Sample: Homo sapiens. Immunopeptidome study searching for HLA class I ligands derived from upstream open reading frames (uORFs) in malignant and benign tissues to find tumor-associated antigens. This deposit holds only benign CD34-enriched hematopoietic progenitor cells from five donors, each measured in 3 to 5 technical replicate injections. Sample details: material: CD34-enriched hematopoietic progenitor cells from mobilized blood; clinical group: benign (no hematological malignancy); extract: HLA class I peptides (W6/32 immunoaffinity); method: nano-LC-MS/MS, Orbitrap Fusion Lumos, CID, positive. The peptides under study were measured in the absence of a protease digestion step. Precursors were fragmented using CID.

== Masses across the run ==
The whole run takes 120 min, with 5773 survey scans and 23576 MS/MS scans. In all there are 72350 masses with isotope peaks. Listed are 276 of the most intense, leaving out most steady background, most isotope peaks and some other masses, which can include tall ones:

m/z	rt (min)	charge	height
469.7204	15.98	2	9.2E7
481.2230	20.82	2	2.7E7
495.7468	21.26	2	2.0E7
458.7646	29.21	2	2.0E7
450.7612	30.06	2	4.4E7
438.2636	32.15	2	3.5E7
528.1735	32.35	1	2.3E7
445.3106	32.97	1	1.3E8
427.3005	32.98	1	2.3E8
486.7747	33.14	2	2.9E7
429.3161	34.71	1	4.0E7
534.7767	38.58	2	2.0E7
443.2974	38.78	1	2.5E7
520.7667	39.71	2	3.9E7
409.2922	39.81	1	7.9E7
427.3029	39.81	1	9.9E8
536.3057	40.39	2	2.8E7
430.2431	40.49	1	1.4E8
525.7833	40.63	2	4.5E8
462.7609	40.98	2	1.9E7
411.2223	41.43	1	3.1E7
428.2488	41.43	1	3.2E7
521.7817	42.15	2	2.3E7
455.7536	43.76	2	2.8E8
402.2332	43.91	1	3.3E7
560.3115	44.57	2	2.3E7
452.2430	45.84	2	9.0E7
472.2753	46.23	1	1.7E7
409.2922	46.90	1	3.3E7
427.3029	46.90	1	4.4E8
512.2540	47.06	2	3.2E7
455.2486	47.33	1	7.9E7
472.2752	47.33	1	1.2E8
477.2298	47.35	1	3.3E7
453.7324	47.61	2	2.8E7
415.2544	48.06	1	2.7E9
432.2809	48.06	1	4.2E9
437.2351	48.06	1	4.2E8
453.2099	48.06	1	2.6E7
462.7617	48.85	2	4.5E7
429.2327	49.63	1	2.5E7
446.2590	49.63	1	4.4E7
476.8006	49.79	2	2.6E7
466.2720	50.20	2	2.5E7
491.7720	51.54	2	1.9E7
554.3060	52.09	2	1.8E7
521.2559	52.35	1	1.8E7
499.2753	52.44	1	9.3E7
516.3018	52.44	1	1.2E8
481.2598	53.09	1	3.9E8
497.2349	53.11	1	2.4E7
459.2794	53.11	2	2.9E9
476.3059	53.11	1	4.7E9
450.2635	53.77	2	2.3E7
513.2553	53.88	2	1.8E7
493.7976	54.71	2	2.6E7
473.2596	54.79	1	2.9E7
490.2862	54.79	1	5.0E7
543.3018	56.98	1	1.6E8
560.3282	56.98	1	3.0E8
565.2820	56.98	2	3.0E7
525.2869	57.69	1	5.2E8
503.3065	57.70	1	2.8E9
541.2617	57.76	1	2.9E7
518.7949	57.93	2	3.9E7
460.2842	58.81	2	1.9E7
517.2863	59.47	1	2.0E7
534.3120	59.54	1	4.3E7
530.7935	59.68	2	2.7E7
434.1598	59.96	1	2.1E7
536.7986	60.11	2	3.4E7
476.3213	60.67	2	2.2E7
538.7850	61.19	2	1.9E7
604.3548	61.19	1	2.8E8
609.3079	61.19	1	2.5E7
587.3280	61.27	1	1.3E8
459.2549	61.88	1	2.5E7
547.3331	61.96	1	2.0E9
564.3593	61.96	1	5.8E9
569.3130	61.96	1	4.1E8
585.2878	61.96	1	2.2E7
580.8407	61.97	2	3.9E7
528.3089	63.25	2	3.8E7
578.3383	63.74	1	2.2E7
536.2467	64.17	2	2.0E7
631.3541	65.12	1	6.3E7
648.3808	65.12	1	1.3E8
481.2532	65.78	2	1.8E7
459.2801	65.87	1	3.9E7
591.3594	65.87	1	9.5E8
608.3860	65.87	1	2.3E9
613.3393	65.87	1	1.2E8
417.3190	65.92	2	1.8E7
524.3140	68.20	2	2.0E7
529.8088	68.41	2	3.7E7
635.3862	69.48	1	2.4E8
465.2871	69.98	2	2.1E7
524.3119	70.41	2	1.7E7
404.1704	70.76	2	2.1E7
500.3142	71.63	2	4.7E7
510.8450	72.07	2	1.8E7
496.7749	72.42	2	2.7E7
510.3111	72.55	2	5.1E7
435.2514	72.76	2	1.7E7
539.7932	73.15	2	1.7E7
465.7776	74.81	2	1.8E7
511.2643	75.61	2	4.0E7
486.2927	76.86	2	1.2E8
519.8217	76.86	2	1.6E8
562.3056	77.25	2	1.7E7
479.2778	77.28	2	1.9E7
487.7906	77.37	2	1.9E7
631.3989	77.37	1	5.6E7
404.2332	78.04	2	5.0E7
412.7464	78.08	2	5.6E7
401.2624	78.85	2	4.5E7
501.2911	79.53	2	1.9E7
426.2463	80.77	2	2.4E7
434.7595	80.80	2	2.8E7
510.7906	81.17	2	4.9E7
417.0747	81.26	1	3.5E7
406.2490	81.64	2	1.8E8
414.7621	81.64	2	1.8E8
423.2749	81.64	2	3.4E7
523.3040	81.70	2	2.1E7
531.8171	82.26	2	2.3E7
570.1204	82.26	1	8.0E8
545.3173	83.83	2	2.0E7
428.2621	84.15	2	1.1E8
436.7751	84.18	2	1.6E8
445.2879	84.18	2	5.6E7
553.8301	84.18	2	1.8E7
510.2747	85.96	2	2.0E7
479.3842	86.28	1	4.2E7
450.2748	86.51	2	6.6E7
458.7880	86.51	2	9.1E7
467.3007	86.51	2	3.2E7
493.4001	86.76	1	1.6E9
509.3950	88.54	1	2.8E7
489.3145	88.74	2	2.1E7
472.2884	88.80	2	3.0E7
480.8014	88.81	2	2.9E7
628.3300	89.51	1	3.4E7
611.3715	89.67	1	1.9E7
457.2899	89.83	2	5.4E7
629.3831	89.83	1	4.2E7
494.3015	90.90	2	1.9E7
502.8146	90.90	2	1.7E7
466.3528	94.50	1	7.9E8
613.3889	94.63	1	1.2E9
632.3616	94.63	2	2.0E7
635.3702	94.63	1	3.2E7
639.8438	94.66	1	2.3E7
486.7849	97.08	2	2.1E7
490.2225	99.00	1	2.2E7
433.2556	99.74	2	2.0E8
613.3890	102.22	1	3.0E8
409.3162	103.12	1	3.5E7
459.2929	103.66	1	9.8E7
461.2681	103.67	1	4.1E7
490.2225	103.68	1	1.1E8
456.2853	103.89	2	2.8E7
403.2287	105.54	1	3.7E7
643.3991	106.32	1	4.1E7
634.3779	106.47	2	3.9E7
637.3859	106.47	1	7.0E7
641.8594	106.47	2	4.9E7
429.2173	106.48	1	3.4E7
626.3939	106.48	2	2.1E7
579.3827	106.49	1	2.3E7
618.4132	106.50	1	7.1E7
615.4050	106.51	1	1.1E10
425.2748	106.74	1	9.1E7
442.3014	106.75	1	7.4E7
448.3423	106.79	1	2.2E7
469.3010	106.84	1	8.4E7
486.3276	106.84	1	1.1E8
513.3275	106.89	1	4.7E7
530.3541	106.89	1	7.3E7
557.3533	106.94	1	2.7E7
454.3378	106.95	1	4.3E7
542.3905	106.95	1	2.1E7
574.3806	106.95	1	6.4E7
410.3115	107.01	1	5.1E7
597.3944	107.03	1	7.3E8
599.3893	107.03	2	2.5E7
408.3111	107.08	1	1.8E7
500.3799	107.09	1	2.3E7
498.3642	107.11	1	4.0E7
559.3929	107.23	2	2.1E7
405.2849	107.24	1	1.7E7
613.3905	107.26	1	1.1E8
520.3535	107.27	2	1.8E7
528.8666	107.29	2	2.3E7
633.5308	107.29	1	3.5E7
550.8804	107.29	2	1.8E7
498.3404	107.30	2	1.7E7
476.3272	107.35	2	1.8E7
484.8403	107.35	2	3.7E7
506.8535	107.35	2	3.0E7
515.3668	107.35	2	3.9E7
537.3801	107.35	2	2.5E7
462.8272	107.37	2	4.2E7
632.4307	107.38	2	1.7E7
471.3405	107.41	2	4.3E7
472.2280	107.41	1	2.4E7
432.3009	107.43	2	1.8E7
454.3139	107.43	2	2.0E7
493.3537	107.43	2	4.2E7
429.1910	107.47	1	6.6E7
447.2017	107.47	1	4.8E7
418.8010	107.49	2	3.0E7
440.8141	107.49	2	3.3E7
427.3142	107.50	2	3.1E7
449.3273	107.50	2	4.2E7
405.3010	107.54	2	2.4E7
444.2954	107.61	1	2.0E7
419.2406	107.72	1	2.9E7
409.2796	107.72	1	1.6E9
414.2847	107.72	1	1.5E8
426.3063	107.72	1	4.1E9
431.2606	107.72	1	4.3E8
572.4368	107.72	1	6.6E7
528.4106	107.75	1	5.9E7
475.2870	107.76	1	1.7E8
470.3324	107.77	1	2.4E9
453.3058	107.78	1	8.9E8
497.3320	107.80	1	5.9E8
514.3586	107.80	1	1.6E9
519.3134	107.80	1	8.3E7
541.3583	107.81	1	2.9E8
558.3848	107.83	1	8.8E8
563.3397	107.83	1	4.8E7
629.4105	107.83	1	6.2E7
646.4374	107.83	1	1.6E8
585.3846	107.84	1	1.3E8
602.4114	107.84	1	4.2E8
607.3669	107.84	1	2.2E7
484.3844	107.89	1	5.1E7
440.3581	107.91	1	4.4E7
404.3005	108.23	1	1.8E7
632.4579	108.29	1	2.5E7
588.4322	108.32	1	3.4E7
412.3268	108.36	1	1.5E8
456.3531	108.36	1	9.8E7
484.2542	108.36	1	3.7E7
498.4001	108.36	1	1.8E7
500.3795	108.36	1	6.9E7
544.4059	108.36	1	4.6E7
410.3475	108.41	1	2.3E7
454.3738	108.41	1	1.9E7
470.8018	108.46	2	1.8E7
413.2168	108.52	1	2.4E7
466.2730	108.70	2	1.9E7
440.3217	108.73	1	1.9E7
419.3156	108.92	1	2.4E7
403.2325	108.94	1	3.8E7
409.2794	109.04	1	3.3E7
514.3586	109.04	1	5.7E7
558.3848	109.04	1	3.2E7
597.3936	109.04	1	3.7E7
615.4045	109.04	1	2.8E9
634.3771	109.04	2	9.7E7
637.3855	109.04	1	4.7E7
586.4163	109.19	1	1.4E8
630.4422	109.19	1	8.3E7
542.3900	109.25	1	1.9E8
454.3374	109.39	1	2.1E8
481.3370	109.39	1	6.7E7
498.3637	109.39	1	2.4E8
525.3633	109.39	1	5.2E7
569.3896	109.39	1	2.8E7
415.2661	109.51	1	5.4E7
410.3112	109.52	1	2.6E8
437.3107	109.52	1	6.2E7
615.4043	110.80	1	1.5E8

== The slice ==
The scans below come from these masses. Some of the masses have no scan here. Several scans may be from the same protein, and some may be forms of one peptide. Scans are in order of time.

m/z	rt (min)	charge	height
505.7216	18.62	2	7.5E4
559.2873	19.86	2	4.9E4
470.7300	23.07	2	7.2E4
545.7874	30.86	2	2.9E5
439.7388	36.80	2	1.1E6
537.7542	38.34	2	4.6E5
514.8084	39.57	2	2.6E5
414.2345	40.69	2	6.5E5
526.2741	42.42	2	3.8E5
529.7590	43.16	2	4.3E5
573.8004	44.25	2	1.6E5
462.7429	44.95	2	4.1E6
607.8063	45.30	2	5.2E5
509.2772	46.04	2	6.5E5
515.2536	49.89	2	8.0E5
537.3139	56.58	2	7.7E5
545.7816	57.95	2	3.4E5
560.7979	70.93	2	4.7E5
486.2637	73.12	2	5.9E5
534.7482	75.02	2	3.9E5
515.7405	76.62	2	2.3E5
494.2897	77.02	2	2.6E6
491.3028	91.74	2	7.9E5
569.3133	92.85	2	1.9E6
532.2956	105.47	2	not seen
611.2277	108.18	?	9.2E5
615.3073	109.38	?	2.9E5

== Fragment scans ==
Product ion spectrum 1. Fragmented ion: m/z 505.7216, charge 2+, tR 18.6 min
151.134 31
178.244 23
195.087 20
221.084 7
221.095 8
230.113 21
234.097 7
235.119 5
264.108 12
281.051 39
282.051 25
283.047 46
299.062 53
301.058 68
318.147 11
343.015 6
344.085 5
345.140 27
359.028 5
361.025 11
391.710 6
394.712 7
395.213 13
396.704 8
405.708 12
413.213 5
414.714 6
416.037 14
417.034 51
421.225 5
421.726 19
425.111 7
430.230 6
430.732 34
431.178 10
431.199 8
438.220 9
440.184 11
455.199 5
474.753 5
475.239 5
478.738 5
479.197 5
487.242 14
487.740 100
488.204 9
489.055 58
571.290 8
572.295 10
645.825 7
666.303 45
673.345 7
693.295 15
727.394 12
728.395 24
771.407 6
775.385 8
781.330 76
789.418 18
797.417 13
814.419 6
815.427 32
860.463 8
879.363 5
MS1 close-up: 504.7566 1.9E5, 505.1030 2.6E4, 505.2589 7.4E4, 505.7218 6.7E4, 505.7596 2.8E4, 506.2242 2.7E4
Likeliest peptide: TQDPNHPAM (almost certain)
Interpreted peaks:
ion	m/z
y2	221.10
b2	230.11
y3	318.15
b3	345.14
b8(2+)	431.20
y6	666.30
b6	693.30
y7	781.33
Further peaks fit a co-eluting peptide: GHSRPPGVAM (2+), giving b2 195.09, b4 438.22, y6 571.29, y7 727.39, y8 814.42

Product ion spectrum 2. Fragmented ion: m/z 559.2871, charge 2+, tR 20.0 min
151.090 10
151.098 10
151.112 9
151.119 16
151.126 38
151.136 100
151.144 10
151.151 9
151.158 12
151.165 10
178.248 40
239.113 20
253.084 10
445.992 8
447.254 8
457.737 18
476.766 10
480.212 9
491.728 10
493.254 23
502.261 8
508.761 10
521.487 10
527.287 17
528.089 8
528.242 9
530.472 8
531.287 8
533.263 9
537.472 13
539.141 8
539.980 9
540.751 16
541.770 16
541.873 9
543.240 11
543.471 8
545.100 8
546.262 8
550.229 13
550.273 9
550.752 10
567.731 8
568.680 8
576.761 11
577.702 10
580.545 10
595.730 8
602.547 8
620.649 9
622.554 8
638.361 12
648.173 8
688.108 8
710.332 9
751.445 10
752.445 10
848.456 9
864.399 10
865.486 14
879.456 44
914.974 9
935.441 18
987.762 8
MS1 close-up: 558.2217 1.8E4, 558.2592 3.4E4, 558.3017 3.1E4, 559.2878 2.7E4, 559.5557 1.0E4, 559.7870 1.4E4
Likeliest peptide: THAKSILNSM[Oxidation] (almost certain)
Interpreted peaks:
ion	m/z
b2	239.11
y2	253.08
b9(2+)	476.77
y4	480.21
y9(2+)	508.76
precursor-CH4SO(2+)	527.29
b6	638.36
b7	751.45
b8-NH3	848.46
b8	865.49
y8	879.46

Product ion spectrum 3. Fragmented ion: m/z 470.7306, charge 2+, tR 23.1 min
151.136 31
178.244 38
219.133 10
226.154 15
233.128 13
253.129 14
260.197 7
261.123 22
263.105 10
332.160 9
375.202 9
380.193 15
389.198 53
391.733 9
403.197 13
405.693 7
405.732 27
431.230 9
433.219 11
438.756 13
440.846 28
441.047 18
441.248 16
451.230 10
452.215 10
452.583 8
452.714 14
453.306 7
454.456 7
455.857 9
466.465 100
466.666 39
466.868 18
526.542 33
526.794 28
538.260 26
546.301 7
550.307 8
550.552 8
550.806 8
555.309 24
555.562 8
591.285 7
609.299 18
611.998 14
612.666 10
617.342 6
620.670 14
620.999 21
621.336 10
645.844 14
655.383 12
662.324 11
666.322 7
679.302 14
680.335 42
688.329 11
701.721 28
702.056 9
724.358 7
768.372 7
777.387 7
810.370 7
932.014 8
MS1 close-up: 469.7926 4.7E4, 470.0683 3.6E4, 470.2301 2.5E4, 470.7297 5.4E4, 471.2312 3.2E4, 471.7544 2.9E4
Likeliest peptide: YPAASPTPH (almost certain)
Interpreted peaks:
ion	m/z
a2	233.13
y2	253.13
b2	261.12
b3	332.16
a4	375.20
y8-H2O(2+)	380.19
y8(2+)	389.20
b4	403.20
y4-H2O	433.22
y4	451.23
y5	538.26
y6-H2O	591.29
y6	609.30
y7-H2O	662.32
y7	680.34
b7	688.33
y8	777.39

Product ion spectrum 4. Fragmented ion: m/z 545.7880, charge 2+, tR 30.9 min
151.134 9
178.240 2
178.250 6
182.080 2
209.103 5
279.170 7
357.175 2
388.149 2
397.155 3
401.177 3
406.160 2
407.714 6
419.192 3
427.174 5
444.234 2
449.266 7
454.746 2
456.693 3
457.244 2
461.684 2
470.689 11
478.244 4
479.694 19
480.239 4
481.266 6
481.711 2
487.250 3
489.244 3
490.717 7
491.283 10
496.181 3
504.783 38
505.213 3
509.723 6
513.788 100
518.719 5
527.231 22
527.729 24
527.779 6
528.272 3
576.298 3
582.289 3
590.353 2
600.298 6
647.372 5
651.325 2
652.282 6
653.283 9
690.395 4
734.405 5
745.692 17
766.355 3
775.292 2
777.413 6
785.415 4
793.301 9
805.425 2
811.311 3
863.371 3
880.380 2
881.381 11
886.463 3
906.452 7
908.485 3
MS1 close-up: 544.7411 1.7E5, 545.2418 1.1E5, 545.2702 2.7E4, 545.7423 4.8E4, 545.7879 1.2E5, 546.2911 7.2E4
Likeliest peptide: ALGDSGVGKTSV (highly likely)
Interpreted peaks:
ion	m/z
b4	357.18
b11-H2O(2+)	478.24
b11(2+)	487.25
y5	491.28
b7-H2O	582.29
y6	590.35
b7	600.30
y7	647.37
y8	734.41
b9	785.42
b10	886.46
y10	906.45

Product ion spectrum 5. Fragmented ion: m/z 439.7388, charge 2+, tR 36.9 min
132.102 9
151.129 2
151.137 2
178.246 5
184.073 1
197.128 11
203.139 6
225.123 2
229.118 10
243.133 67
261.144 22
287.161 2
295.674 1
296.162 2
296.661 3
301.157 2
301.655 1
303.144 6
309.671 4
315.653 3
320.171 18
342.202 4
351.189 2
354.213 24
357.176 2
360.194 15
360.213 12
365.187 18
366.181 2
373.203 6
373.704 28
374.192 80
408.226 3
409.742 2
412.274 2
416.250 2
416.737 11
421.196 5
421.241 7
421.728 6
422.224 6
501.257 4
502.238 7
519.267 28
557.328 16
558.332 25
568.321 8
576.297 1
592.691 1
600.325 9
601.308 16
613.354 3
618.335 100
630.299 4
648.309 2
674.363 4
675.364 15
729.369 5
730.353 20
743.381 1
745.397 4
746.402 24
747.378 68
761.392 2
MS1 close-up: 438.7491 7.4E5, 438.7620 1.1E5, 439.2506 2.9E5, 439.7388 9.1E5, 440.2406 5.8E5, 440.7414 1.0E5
Likeliest peptide: QHGPVVEL (almost certain)
Interpreted peaks:
ion	m/z
y1	132.10
internal PV	197.13
internal VE	229.12
y2-H2O	243.13
y2	261.14
b6-NH3(2+)	301.16
b6(2+)	309.67
y3-H2O	342.20
y3	360.21
b7-H2O(2+)	365.19
b7(2+)	374.19
b5-H2O	501.26
b5-NH3	502.24
b5	519.27
b6-H2O	600.33
b6-NH3	601.31
y6	613.35
b6	618.34
b7-H2O	729.37
b7-NH3	730.35
b7	747.38

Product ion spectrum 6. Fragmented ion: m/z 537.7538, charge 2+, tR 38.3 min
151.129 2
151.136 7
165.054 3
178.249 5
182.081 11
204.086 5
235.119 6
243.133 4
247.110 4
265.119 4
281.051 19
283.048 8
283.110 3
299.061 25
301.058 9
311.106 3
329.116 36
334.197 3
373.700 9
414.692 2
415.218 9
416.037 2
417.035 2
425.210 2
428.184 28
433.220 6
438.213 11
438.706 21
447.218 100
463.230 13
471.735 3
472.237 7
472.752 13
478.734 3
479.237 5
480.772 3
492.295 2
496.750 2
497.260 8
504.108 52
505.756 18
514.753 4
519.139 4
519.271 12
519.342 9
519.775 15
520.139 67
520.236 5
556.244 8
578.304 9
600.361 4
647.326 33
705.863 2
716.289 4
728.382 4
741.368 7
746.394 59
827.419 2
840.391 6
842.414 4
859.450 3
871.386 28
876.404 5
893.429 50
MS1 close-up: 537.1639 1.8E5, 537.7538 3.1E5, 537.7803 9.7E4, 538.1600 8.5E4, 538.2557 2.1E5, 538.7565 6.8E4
Likeliest peptide: HPNGLQVM[Oxidation]Y (almost certain)
Interpreted peaks:
ion	m/z
y1	182.08
b2	235.12
internal VM[Oxidation]	247.11
y2-CH4SO	265.12
y2-H2O	311.11
y2	329.12
b7(2+)	373.70
y3	428.18
b8-H2O(2+)	438.21
b8-NH3(2+)	438.71
b8(2+)	447.22
precursor-CH4SO(2+)	505.76
b5	519.27
y4	556.24
b6	647.33
b7-H2O	728.38
b7	746.39
y7	840.39
b8-NH3	876.40
b8	893.43

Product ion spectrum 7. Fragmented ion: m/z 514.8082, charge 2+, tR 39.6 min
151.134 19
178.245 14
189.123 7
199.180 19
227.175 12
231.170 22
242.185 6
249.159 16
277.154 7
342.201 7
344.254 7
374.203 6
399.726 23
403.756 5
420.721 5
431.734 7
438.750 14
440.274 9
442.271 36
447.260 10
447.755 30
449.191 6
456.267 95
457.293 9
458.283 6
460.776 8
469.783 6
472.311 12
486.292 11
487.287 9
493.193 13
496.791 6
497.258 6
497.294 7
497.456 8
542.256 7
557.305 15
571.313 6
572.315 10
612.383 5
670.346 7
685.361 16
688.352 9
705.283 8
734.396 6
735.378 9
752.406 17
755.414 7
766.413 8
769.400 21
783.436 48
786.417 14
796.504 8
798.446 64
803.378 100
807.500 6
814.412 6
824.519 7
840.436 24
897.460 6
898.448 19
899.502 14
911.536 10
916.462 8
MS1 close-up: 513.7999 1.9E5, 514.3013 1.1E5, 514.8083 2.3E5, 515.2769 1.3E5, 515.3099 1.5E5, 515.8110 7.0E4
Likeliest peptide: KQSNVQILV (more likely than not)
Interpreted peaks:
ion	m/z
y2	231.17
y3	344.25
b7(2+)	399.73
b8-H2O(2+)	447.26
b8-NH3(2+)	447.76
b8(2+)	456.27
y4	472.31
b5	557.31
b6	685.36
b7	798.45
b8	911.54
Further peaks fit a co-eluting peptide: YLQQHVAGL (2+), giving y2 189.12, b2 277.15, y7 752.41, b6 769.40, b7 840.44, b8 897.46

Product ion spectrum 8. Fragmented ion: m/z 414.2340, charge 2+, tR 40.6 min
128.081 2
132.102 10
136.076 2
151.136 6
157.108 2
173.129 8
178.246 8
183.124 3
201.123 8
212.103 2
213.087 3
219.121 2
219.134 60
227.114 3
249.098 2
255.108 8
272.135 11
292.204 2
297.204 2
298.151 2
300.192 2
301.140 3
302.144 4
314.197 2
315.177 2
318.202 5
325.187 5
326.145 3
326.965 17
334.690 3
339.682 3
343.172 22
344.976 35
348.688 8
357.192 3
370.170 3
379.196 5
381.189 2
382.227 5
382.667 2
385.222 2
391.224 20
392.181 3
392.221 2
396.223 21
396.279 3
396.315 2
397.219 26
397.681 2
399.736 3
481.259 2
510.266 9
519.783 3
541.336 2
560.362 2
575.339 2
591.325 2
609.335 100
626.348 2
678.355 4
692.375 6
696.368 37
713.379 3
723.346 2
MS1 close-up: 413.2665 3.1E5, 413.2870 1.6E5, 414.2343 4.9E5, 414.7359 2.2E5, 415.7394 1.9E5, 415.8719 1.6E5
Likeliest peptide: THSLAVSL (highly likely)
Interpreted peaks:
ion	m/z
y1	132.10
y2-H2O	201.12
y2	219.13
a3	298.15
y3-H2O	300.19
y3	318.20
b3	326.15
b7-H2O(2+)	339.68
b7(2+)	348.69
b5	510.27
b6-H2O	591.33
b6	609.34
b7-H2O	678.36
b7	696.37

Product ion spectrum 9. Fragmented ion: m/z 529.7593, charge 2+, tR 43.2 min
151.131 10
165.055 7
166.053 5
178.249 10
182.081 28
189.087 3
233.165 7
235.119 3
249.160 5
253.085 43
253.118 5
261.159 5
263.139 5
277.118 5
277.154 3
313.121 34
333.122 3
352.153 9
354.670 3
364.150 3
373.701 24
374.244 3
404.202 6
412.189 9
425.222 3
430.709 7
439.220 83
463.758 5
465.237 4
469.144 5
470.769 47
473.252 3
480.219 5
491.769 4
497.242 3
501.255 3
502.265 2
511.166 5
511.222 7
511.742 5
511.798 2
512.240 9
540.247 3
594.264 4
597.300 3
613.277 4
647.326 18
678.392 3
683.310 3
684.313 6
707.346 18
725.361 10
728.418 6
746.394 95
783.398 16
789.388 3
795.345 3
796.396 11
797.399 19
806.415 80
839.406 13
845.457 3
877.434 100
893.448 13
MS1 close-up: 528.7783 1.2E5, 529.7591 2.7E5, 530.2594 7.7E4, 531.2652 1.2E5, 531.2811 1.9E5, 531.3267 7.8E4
Compared with scan 6, this peptide measures about 15.99 Da lighter. Shared peaks include scan 6's b2, b6, b7, b7(2+) and y1. Shifted by that mass, divided by the ion's charge: scan 6's b8 to 877.43, b8(2+) to 439.22, y2 to 313.12, y3 to 412.19, y4 to 540.25.
Likeliest peptide: HPNGLQVMY (almost certain)
Interpreted peaks:
ion	m/z
y1	182.08
b2	235.12
y2	313.12
b7(2+)	373.70
y3	412.19
b8-NH3(2+)	430.71
b8(2+)	439.22
b5-H2O	501.26
y4	540.25
b6	647.33
b7	746.39
b8	877.43

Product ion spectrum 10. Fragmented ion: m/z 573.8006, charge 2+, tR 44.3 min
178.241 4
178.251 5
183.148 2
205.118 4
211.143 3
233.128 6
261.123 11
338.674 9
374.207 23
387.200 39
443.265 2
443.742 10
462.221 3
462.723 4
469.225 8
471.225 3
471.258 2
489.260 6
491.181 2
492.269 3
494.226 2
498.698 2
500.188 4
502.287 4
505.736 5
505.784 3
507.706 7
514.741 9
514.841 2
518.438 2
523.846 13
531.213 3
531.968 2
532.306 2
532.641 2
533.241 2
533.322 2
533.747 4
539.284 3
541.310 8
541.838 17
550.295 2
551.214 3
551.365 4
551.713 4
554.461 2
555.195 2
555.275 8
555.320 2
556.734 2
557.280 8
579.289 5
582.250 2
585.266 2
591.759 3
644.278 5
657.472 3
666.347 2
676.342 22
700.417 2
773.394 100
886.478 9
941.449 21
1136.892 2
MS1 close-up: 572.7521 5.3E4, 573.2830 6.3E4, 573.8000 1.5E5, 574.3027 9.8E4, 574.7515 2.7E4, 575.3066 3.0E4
Likeliest peptide: YPLPPPSGRY (almost certain)
Interpreted peaks:
ion	m/z
internal PL-CO	183.15
internal PL	211.14
a2	233.13
b2	261.12
y6(2+)	338.67
b3	374.21
y7(2+)	387.20
a4	443.27
y8(2+)	443.74
b4	471.26
y9(2+)	492.27
y5	579.29
y6	676.34
y7	773.39
y8	886.48

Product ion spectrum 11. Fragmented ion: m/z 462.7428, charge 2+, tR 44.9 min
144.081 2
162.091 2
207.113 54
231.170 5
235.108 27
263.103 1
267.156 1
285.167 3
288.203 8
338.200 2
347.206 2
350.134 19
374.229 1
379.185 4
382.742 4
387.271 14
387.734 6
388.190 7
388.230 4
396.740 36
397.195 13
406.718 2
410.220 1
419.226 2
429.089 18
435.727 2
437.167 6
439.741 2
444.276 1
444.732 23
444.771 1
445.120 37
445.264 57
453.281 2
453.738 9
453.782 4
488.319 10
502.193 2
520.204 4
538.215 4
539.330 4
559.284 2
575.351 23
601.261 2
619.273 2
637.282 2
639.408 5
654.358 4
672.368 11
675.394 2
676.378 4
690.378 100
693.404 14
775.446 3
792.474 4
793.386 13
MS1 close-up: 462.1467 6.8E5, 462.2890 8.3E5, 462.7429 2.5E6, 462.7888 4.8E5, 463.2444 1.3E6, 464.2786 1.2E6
Likeliest peptide: SFDSTVRL (almost certain)
Interpreted peaks:
ion	m/z
a2	207.11
b2	235.11
internal FD	263.10
y2	288.20
b3	350.13
y3	387.27
b7-H2O(2+)	388.19
b7(2+)	397.20
y7-H2O(2+)	410.22
y7(2+)	419.23
b4	437.17
precursor-H2O(2+)	453.74
y4	488.32
b5-H2O	520.20
b5	538.22
y5	575.35
b6-H2O	619.27
b6	637.28
y6-H2O	672.37
y6	690.38
b7	793.39

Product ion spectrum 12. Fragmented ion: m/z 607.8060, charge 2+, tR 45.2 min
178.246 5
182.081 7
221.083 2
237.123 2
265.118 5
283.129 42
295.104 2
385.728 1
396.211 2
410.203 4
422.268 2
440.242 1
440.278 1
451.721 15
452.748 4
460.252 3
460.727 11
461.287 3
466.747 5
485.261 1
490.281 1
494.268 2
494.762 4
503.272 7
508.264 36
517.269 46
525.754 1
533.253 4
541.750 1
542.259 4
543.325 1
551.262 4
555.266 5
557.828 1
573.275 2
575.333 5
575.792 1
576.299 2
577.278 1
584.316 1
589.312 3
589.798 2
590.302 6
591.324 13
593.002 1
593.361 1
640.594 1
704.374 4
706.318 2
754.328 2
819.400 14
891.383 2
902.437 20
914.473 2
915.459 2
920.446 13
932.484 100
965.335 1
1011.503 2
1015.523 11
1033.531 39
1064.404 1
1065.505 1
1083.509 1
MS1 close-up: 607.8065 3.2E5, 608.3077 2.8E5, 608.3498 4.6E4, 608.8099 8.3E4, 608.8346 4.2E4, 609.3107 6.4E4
Likeliest peptide: IPIHNEDITY (almost certain)
Interpreted peaks:
ion	m/z
y1	182.08
y2-H2O	265.12
y2	283.13
y3	396.21
b7(2+)	410.20
b4	461.29
b8(2+)	466.75
b9-H2O(2+)	508.26
b9(2+)	517.27
y9-H2O(2+)	542.26
y9(2+)	551.26
b5	575.33
b6	704.37
internal PIHNED	706.32
y6	754.33
b7	819.40
y7	891.38
b8-H2O	914.47
b8-NH3	915.46
b8	932.48
b9-H2O	1015.52
b9	1033.53
y9-H2O	1083.51

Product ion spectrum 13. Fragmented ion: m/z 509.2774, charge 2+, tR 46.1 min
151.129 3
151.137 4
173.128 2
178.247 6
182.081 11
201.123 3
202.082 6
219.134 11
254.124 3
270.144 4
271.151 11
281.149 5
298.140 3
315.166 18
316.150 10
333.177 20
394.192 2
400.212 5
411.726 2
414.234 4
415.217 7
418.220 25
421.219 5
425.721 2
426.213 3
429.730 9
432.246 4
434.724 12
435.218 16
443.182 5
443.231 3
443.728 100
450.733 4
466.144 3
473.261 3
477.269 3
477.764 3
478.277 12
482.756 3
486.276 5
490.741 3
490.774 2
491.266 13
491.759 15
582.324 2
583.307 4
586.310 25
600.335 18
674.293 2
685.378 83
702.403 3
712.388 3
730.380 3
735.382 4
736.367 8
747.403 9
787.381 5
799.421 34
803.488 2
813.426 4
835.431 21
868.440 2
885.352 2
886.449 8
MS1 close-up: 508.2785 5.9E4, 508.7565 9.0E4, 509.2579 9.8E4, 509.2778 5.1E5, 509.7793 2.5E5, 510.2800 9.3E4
Likeliest peptide: NRFPAVNSL (almost certain)
Interpreted peaks:
ion	m/z
y2-H2O	201.12
internal NS	202.08
y2	219.13
b2-NH3	254.12
b2	271.15
y3-H2O	315.17
y3-NH3	316.15
y3	333.18
b7(2+)	400.21
y4-H2O	414.23
y4-NH3	415.22
b3	418.22
y4	432.25
b8-H2O(2+)	434.72
b8-NH3(2+)	435.22
b8(2+)	443.73
y6-H2O	582.32
y6-NH3	583.31
b5	586.31
y6	600.34
b6	685.38
y7-NH3	730.38
y7	747.40
b7	799.42
b8-H2O	868.44
b8	886.45

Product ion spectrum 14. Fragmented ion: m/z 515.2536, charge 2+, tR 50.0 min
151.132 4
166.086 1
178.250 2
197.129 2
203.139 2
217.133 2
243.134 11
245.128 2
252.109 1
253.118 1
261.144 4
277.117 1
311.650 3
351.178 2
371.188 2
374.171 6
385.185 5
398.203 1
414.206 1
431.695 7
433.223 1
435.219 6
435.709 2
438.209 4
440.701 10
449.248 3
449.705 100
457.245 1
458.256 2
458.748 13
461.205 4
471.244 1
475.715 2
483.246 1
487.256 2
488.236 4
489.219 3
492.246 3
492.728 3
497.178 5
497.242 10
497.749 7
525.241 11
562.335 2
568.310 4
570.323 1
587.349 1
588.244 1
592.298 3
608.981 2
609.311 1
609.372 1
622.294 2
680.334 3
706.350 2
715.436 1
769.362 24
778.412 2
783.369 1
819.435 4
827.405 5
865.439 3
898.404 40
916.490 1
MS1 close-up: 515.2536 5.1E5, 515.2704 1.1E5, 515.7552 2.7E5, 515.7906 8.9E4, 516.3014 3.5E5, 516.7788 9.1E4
Likeliest peptide: NHVSSPFEL (almost certain)
Interpreted peaks:
ion	m/z
internal PF-CO	217.13
y2-H2O	243.13
internal PF	245.13
b2	252.11
y2	261.14
internal FE	277.12
b6(2+)	311.65
b3	351.18
internal PFE	374.17
b7(2+)	385.19
b4	438.21
b8-H2O(2+)	440.70
b8(2+)	449.71
internal SPFE	461.21
y4-H2O	487.26
b5	525.24
y5	592.30
b6	622.29
b7	769.36
b8	898.40

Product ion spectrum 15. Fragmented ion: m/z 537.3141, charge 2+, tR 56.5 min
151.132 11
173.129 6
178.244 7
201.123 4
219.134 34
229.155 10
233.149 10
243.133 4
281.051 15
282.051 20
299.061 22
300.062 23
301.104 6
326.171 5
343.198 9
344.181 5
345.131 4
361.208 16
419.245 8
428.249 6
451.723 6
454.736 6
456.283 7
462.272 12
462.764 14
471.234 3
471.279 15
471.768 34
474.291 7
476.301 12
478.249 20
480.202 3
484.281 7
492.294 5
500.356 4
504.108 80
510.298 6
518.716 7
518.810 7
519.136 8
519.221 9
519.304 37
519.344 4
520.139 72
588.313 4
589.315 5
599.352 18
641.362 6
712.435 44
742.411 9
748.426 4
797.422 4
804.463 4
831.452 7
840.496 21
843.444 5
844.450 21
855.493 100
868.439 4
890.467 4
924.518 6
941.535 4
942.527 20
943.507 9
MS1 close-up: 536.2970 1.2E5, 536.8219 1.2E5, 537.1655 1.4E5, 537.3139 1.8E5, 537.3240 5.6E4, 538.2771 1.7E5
Likeliest peptide: RLIEETISI (almost certain)
Interpreted peaks:
ion	m/z
y2-H2O	201.12
y2	219.13
internal ETI-H2O	326.17
internal ETI	344.18
b7-H2O(2+)	419.25
b7(2+)	428.25
b8-H2O(2+)	462.76
b8(2+)	471.77
b5	641.36
b6	742.41
b7	855.49
b8-H2O	924.52
b8	942.53
Further peaks fit a co-eluting peptide: TRDLLIQTI (2+), giving y2 233.15, y3 361.21, y4 474.29, b5 599.35, b6 712.44, b7 840.50, b8 941.54

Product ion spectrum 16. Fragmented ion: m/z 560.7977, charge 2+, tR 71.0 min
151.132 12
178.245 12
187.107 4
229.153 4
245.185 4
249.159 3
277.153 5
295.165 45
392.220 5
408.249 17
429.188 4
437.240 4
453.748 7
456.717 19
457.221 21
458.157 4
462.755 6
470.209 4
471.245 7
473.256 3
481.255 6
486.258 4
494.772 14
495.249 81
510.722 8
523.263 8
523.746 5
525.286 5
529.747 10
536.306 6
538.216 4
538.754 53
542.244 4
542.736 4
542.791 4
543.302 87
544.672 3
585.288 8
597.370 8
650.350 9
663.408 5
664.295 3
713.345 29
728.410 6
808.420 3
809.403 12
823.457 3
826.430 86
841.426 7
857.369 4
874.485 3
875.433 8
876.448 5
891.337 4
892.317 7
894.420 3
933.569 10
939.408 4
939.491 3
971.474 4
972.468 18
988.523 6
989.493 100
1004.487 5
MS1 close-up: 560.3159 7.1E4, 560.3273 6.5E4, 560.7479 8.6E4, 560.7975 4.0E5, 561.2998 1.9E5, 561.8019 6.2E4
Likeliest peptide: LIDENQLYL (almost certain)
Interpreted peaks:
ion	m/z
y2-H2O	277.15
y2	295.17
y3	408.25
b4	471.25
y4	536.31
b5	585.29
y5	650.35
b6	713.35
b7-H2O	808.42
b7-NH3	809.40
b7	826.43
y7	894.42
b8-H2O	971.47
b8-NH3	972.47
b8	989.49

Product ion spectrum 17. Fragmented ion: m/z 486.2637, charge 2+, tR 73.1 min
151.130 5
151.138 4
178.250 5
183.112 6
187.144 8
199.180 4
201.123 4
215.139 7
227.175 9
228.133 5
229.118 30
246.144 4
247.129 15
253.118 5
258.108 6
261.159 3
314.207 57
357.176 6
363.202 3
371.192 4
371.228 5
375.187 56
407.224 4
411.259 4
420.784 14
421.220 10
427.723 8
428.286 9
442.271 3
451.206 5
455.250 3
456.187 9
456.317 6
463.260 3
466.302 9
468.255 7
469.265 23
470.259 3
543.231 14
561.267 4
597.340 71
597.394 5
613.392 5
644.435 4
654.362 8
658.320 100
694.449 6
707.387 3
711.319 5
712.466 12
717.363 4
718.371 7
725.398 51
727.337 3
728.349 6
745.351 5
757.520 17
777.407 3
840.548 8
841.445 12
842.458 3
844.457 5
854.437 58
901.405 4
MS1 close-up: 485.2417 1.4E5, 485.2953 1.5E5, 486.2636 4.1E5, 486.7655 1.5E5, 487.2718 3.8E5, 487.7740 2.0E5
Likeliest peptide: ILSPWGAEV (almost certain)
Interpreted peaks:
ion	m/z
internal LS-H2O	183.11
a2	199.18
internal LS	201.12
b2	227.18
y2-H2O	229.12
y2	247.13
internal GAE	258.11
b3	314.21
y4-H2O	357.18
y4	375.19
b4	411.26
y5	561.27
b5	597.34
b6	654.36
y6	658.32
b7-H2O	707.39
b7	725.40
y7-H2O	727.34
y7	745.35
b8	854.44

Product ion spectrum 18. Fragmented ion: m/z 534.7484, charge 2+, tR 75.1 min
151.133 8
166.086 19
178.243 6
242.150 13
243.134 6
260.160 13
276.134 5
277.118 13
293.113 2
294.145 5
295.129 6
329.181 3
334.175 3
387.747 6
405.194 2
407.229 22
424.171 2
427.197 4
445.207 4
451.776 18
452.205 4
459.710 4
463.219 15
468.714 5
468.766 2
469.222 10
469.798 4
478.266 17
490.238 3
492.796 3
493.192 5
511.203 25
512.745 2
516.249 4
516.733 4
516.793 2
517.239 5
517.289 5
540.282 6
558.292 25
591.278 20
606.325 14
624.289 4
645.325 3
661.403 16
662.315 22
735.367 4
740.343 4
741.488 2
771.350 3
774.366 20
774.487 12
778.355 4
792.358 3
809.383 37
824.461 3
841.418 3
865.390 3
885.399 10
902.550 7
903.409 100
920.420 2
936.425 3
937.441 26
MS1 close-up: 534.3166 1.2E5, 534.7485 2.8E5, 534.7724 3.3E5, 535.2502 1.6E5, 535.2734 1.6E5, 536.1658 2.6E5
Likeliest peptide: EPAFLSEEF (almost certain)
Interpreted peaks:
ion	m/z
y1	166.09
y2-H2O	277.12
y2	295.13
y3	424.17
b4-H2O	427.20
b4	445.21
y4-H2O	493.19
y4	511.20
b5-H2O	540.28
b5	558.29
y5	624.29
b6	645.33
y6	771.35
b7	774.37
b8-H2O	885.40
b8	903.41
Further peaks fit a co-eluting peptide: GLYEQAFQL (2+), giving y2 260.16, b3 334.18, y3 407.23, b4 463.22, y4 478.27, b5 591.28, y5 606.33, b6 662.32, y6 735.37, b7 809.38, b8 937.44

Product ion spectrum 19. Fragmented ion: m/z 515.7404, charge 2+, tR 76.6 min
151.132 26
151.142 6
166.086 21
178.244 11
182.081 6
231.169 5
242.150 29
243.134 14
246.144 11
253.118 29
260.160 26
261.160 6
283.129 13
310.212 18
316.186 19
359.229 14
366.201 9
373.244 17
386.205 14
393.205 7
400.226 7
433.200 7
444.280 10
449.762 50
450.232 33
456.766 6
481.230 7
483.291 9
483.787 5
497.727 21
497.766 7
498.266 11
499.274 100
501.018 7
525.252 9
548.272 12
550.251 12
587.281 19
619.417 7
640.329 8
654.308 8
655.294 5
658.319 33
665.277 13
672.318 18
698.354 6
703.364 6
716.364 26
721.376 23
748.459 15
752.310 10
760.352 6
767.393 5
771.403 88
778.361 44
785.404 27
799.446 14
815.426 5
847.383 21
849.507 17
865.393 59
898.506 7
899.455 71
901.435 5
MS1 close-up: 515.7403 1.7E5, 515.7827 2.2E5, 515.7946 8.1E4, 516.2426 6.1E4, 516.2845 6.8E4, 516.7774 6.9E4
Likeliest peptide: IFDSSDLSF (almost certain)
Interpreted peaks:
ion	m/z
y1	166.09
y2	253.12
b2	261.16
y3	366.20
y4	481.23
b5	550.25
y6	655.29
b6	665.28
y7-H2O	752.31
b7-H2O	760.35
b7	778.36
b8-H2O	847.38
b8	865.39
Further peaks fit a co-eluting peptide: LPVPVLETY (2+), giving y1 182.08, y2 283.13, b3 310.21, y4 525.25, b6 619.42, y6 721.38, b7 748.46, b8 849.51

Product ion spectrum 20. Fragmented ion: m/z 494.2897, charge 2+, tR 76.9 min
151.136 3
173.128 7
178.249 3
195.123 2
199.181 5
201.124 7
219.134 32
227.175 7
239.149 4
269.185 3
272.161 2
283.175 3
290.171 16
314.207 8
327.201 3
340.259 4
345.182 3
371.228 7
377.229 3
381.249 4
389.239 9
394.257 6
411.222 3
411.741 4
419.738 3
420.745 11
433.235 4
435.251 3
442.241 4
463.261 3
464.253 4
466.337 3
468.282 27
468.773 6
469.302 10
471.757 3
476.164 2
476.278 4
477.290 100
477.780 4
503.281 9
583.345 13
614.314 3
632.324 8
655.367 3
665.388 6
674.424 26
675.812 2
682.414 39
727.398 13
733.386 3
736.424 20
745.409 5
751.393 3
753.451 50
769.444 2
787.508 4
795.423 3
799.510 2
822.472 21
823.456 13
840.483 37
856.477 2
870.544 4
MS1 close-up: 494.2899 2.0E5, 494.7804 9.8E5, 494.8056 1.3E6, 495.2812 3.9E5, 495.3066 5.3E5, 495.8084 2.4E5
Likeliest peptide: SLLGPLTSSL (highly likely)
Interpreted peaks:
ion	m/z
a2	173.13
b2	201.12
y2	219.13
b3	314.21
b4	371.23
internal LLGP	381.25
b5	468.28
b7	682.41
b8	769.44
b9	856.48
Further peaks fit a co-eluting peptide: SLLPFLKAV (2+), giving y6 674.42, y7 787.51, b7 799.51, b8 870.54

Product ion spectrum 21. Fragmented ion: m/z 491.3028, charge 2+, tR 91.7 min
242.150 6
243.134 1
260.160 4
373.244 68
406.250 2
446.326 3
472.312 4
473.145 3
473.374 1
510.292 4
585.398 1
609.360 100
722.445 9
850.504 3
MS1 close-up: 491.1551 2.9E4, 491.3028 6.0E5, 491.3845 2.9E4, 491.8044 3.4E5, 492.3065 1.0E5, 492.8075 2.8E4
Likeliest peptide: GLPELVIQL (almost certain)
Interpreted peaks:
ion	m/z
y2-H2O	242.15
y2-NH3	243.13
y2	260.16
y3	373.24
y4	472.31
b5	510.29
y5	585.40
b6	609.36
b7	722.45
b8	850.50

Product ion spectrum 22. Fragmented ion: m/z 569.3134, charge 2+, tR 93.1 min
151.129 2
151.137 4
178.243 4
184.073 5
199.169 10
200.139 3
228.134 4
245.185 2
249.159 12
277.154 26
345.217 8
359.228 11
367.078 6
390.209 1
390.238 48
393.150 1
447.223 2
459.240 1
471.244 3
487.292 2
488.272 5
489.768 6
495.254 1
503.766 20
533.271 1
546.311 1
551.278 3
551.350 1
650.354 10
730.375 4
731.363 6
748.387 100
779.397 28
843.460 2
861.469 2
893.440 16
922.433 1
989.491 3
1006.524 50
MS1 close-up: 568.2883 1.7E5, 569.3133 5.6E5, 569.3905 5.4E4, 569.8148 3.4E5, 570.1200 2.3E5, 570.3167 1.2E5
Likeliest peptide: YLLPYENLL (almost certain)
Interpreted peaks:
ion	m/z
internal NL-CO	200.14
internal NL	228.13
y2	245.19
a2	249.16
b2	277.15
y3	359.23
b3	390.24
y4-NH3	471.24
b4	487.29
y4	488.27
b5	650.35
y6-H2O	730.38
y6-NH3	731.36
y6	748.39
b6	779.40
y7-H2O	843.46
y7	861.47
b7	893.44
b8-NH3	989.49
b8	1006.52

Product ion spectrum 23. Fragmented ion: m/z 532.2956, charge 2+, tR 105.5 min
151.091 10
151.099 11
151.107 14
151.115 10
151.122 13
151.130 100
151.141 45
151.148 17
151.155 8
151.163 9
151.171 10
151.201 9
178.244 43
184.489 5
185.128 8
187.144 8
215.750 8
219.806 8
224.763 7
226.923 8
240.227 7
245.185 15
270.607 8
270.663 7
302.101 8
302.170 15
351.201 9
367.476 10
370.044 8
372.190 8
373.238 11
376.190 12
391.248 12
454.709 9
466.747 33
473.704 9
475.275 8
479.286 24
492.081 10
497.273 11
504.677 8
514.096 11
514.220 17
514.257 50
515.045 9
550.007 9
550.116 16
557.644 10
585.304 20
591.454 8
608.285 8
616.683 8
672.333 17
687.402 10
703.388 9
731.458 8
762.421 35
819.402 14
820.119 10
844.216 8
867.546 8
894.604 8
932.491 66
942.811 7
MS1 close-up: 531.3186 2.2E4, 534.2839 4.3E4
Likeliest peptide: TLSPWSFLI (almost certain)
Interpreted peaks:
ion	m/z
a2	187.14
y2	245.19
b3	302.17
y4	479.29
b5	585.30
b6	672.33
y6	762.42
b7	819.40
b8	932.49

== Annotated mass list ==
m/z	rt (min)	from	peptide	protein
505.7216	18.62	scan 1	TQDPNHPAM	CHD5
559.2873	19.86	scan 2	THAKSILNSM[Oxidation]	KLHL12
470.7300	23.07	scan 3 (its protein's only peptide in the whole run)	YPAASPTPH	YIF1B (rests on one peptide)
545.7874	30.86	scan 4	ALGDSGVGKTSV	RAB27A
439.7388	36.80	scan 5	QHGPVVEL	HERC2
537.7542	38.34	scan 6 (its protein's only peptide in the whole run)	HPNGLQVM[Oxidation]Y	COG2 (rests on one peptide)
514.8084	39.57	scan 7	KQSNVQILV (uncertain)	PATZ1, if the peptide is right
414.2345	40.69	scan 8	THSLAVSL	KBTBD4
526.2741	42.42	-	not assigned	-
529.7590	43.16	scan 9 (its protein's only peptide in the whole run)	HPNGLQVMY	COG2 (rests on one peptide)
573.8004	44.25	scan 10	YPLPPPSGRY	XRN2
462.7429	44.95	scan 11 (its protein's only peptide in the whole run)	SFDSTVRL	TBL1Y (or a close relative) (rests on one peptide)
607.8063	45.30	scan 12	IPIHNEDITY	TFG
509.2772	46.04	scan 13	NRFPAVNSL	GOSR1
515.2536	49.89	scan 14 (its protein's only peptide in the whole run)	NHVSSPFEL	LUZP1 (rests on one peptide)
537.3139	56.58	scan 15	RLIEETISI	GOSR1
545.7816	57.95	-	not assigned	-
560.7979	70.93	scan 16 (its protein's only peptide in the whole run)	LIDENQLYL	TBCE (rests on one peptide)
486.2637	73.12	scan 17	ILSPWGAEV	PARP1
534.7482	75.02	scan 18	EPAFLSEEF	CPSF1
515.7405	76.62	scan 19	IFDSSDLSF	TFG
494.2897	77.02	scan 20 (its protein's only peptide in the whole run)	SLLGPLTSSL	SIX1 (rests on one peptide)
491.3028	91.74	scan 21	GLPELVIQL	NUP160
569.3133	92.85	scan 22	YLLPYENLL	NUP160
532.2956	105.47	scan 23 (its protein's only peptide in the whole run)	TLSPWSFLI	ULBP3 (rests on one peptide)
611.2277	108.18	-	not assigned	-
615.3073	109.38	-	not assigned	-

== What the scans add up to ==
- Scans 12 and 19: 2 peptides of Protein TFG (TFG, Q92734). These scans cover residues 24-33 and 68-76 of its 400 residues.
- Scans 13 and 15: 2 peptides of Golgi SNAP receptor complex member 1 (GOSR1, O95249). These scans cover residues 175-183 and 210-218 of its 250 residues.
- Scans 21 and 22: 2 peptides of Nuclear pore complex protein Nup160 (NUP160, Q12769). These scans cover residues 578-586 and 974-982 of its 1436 residues.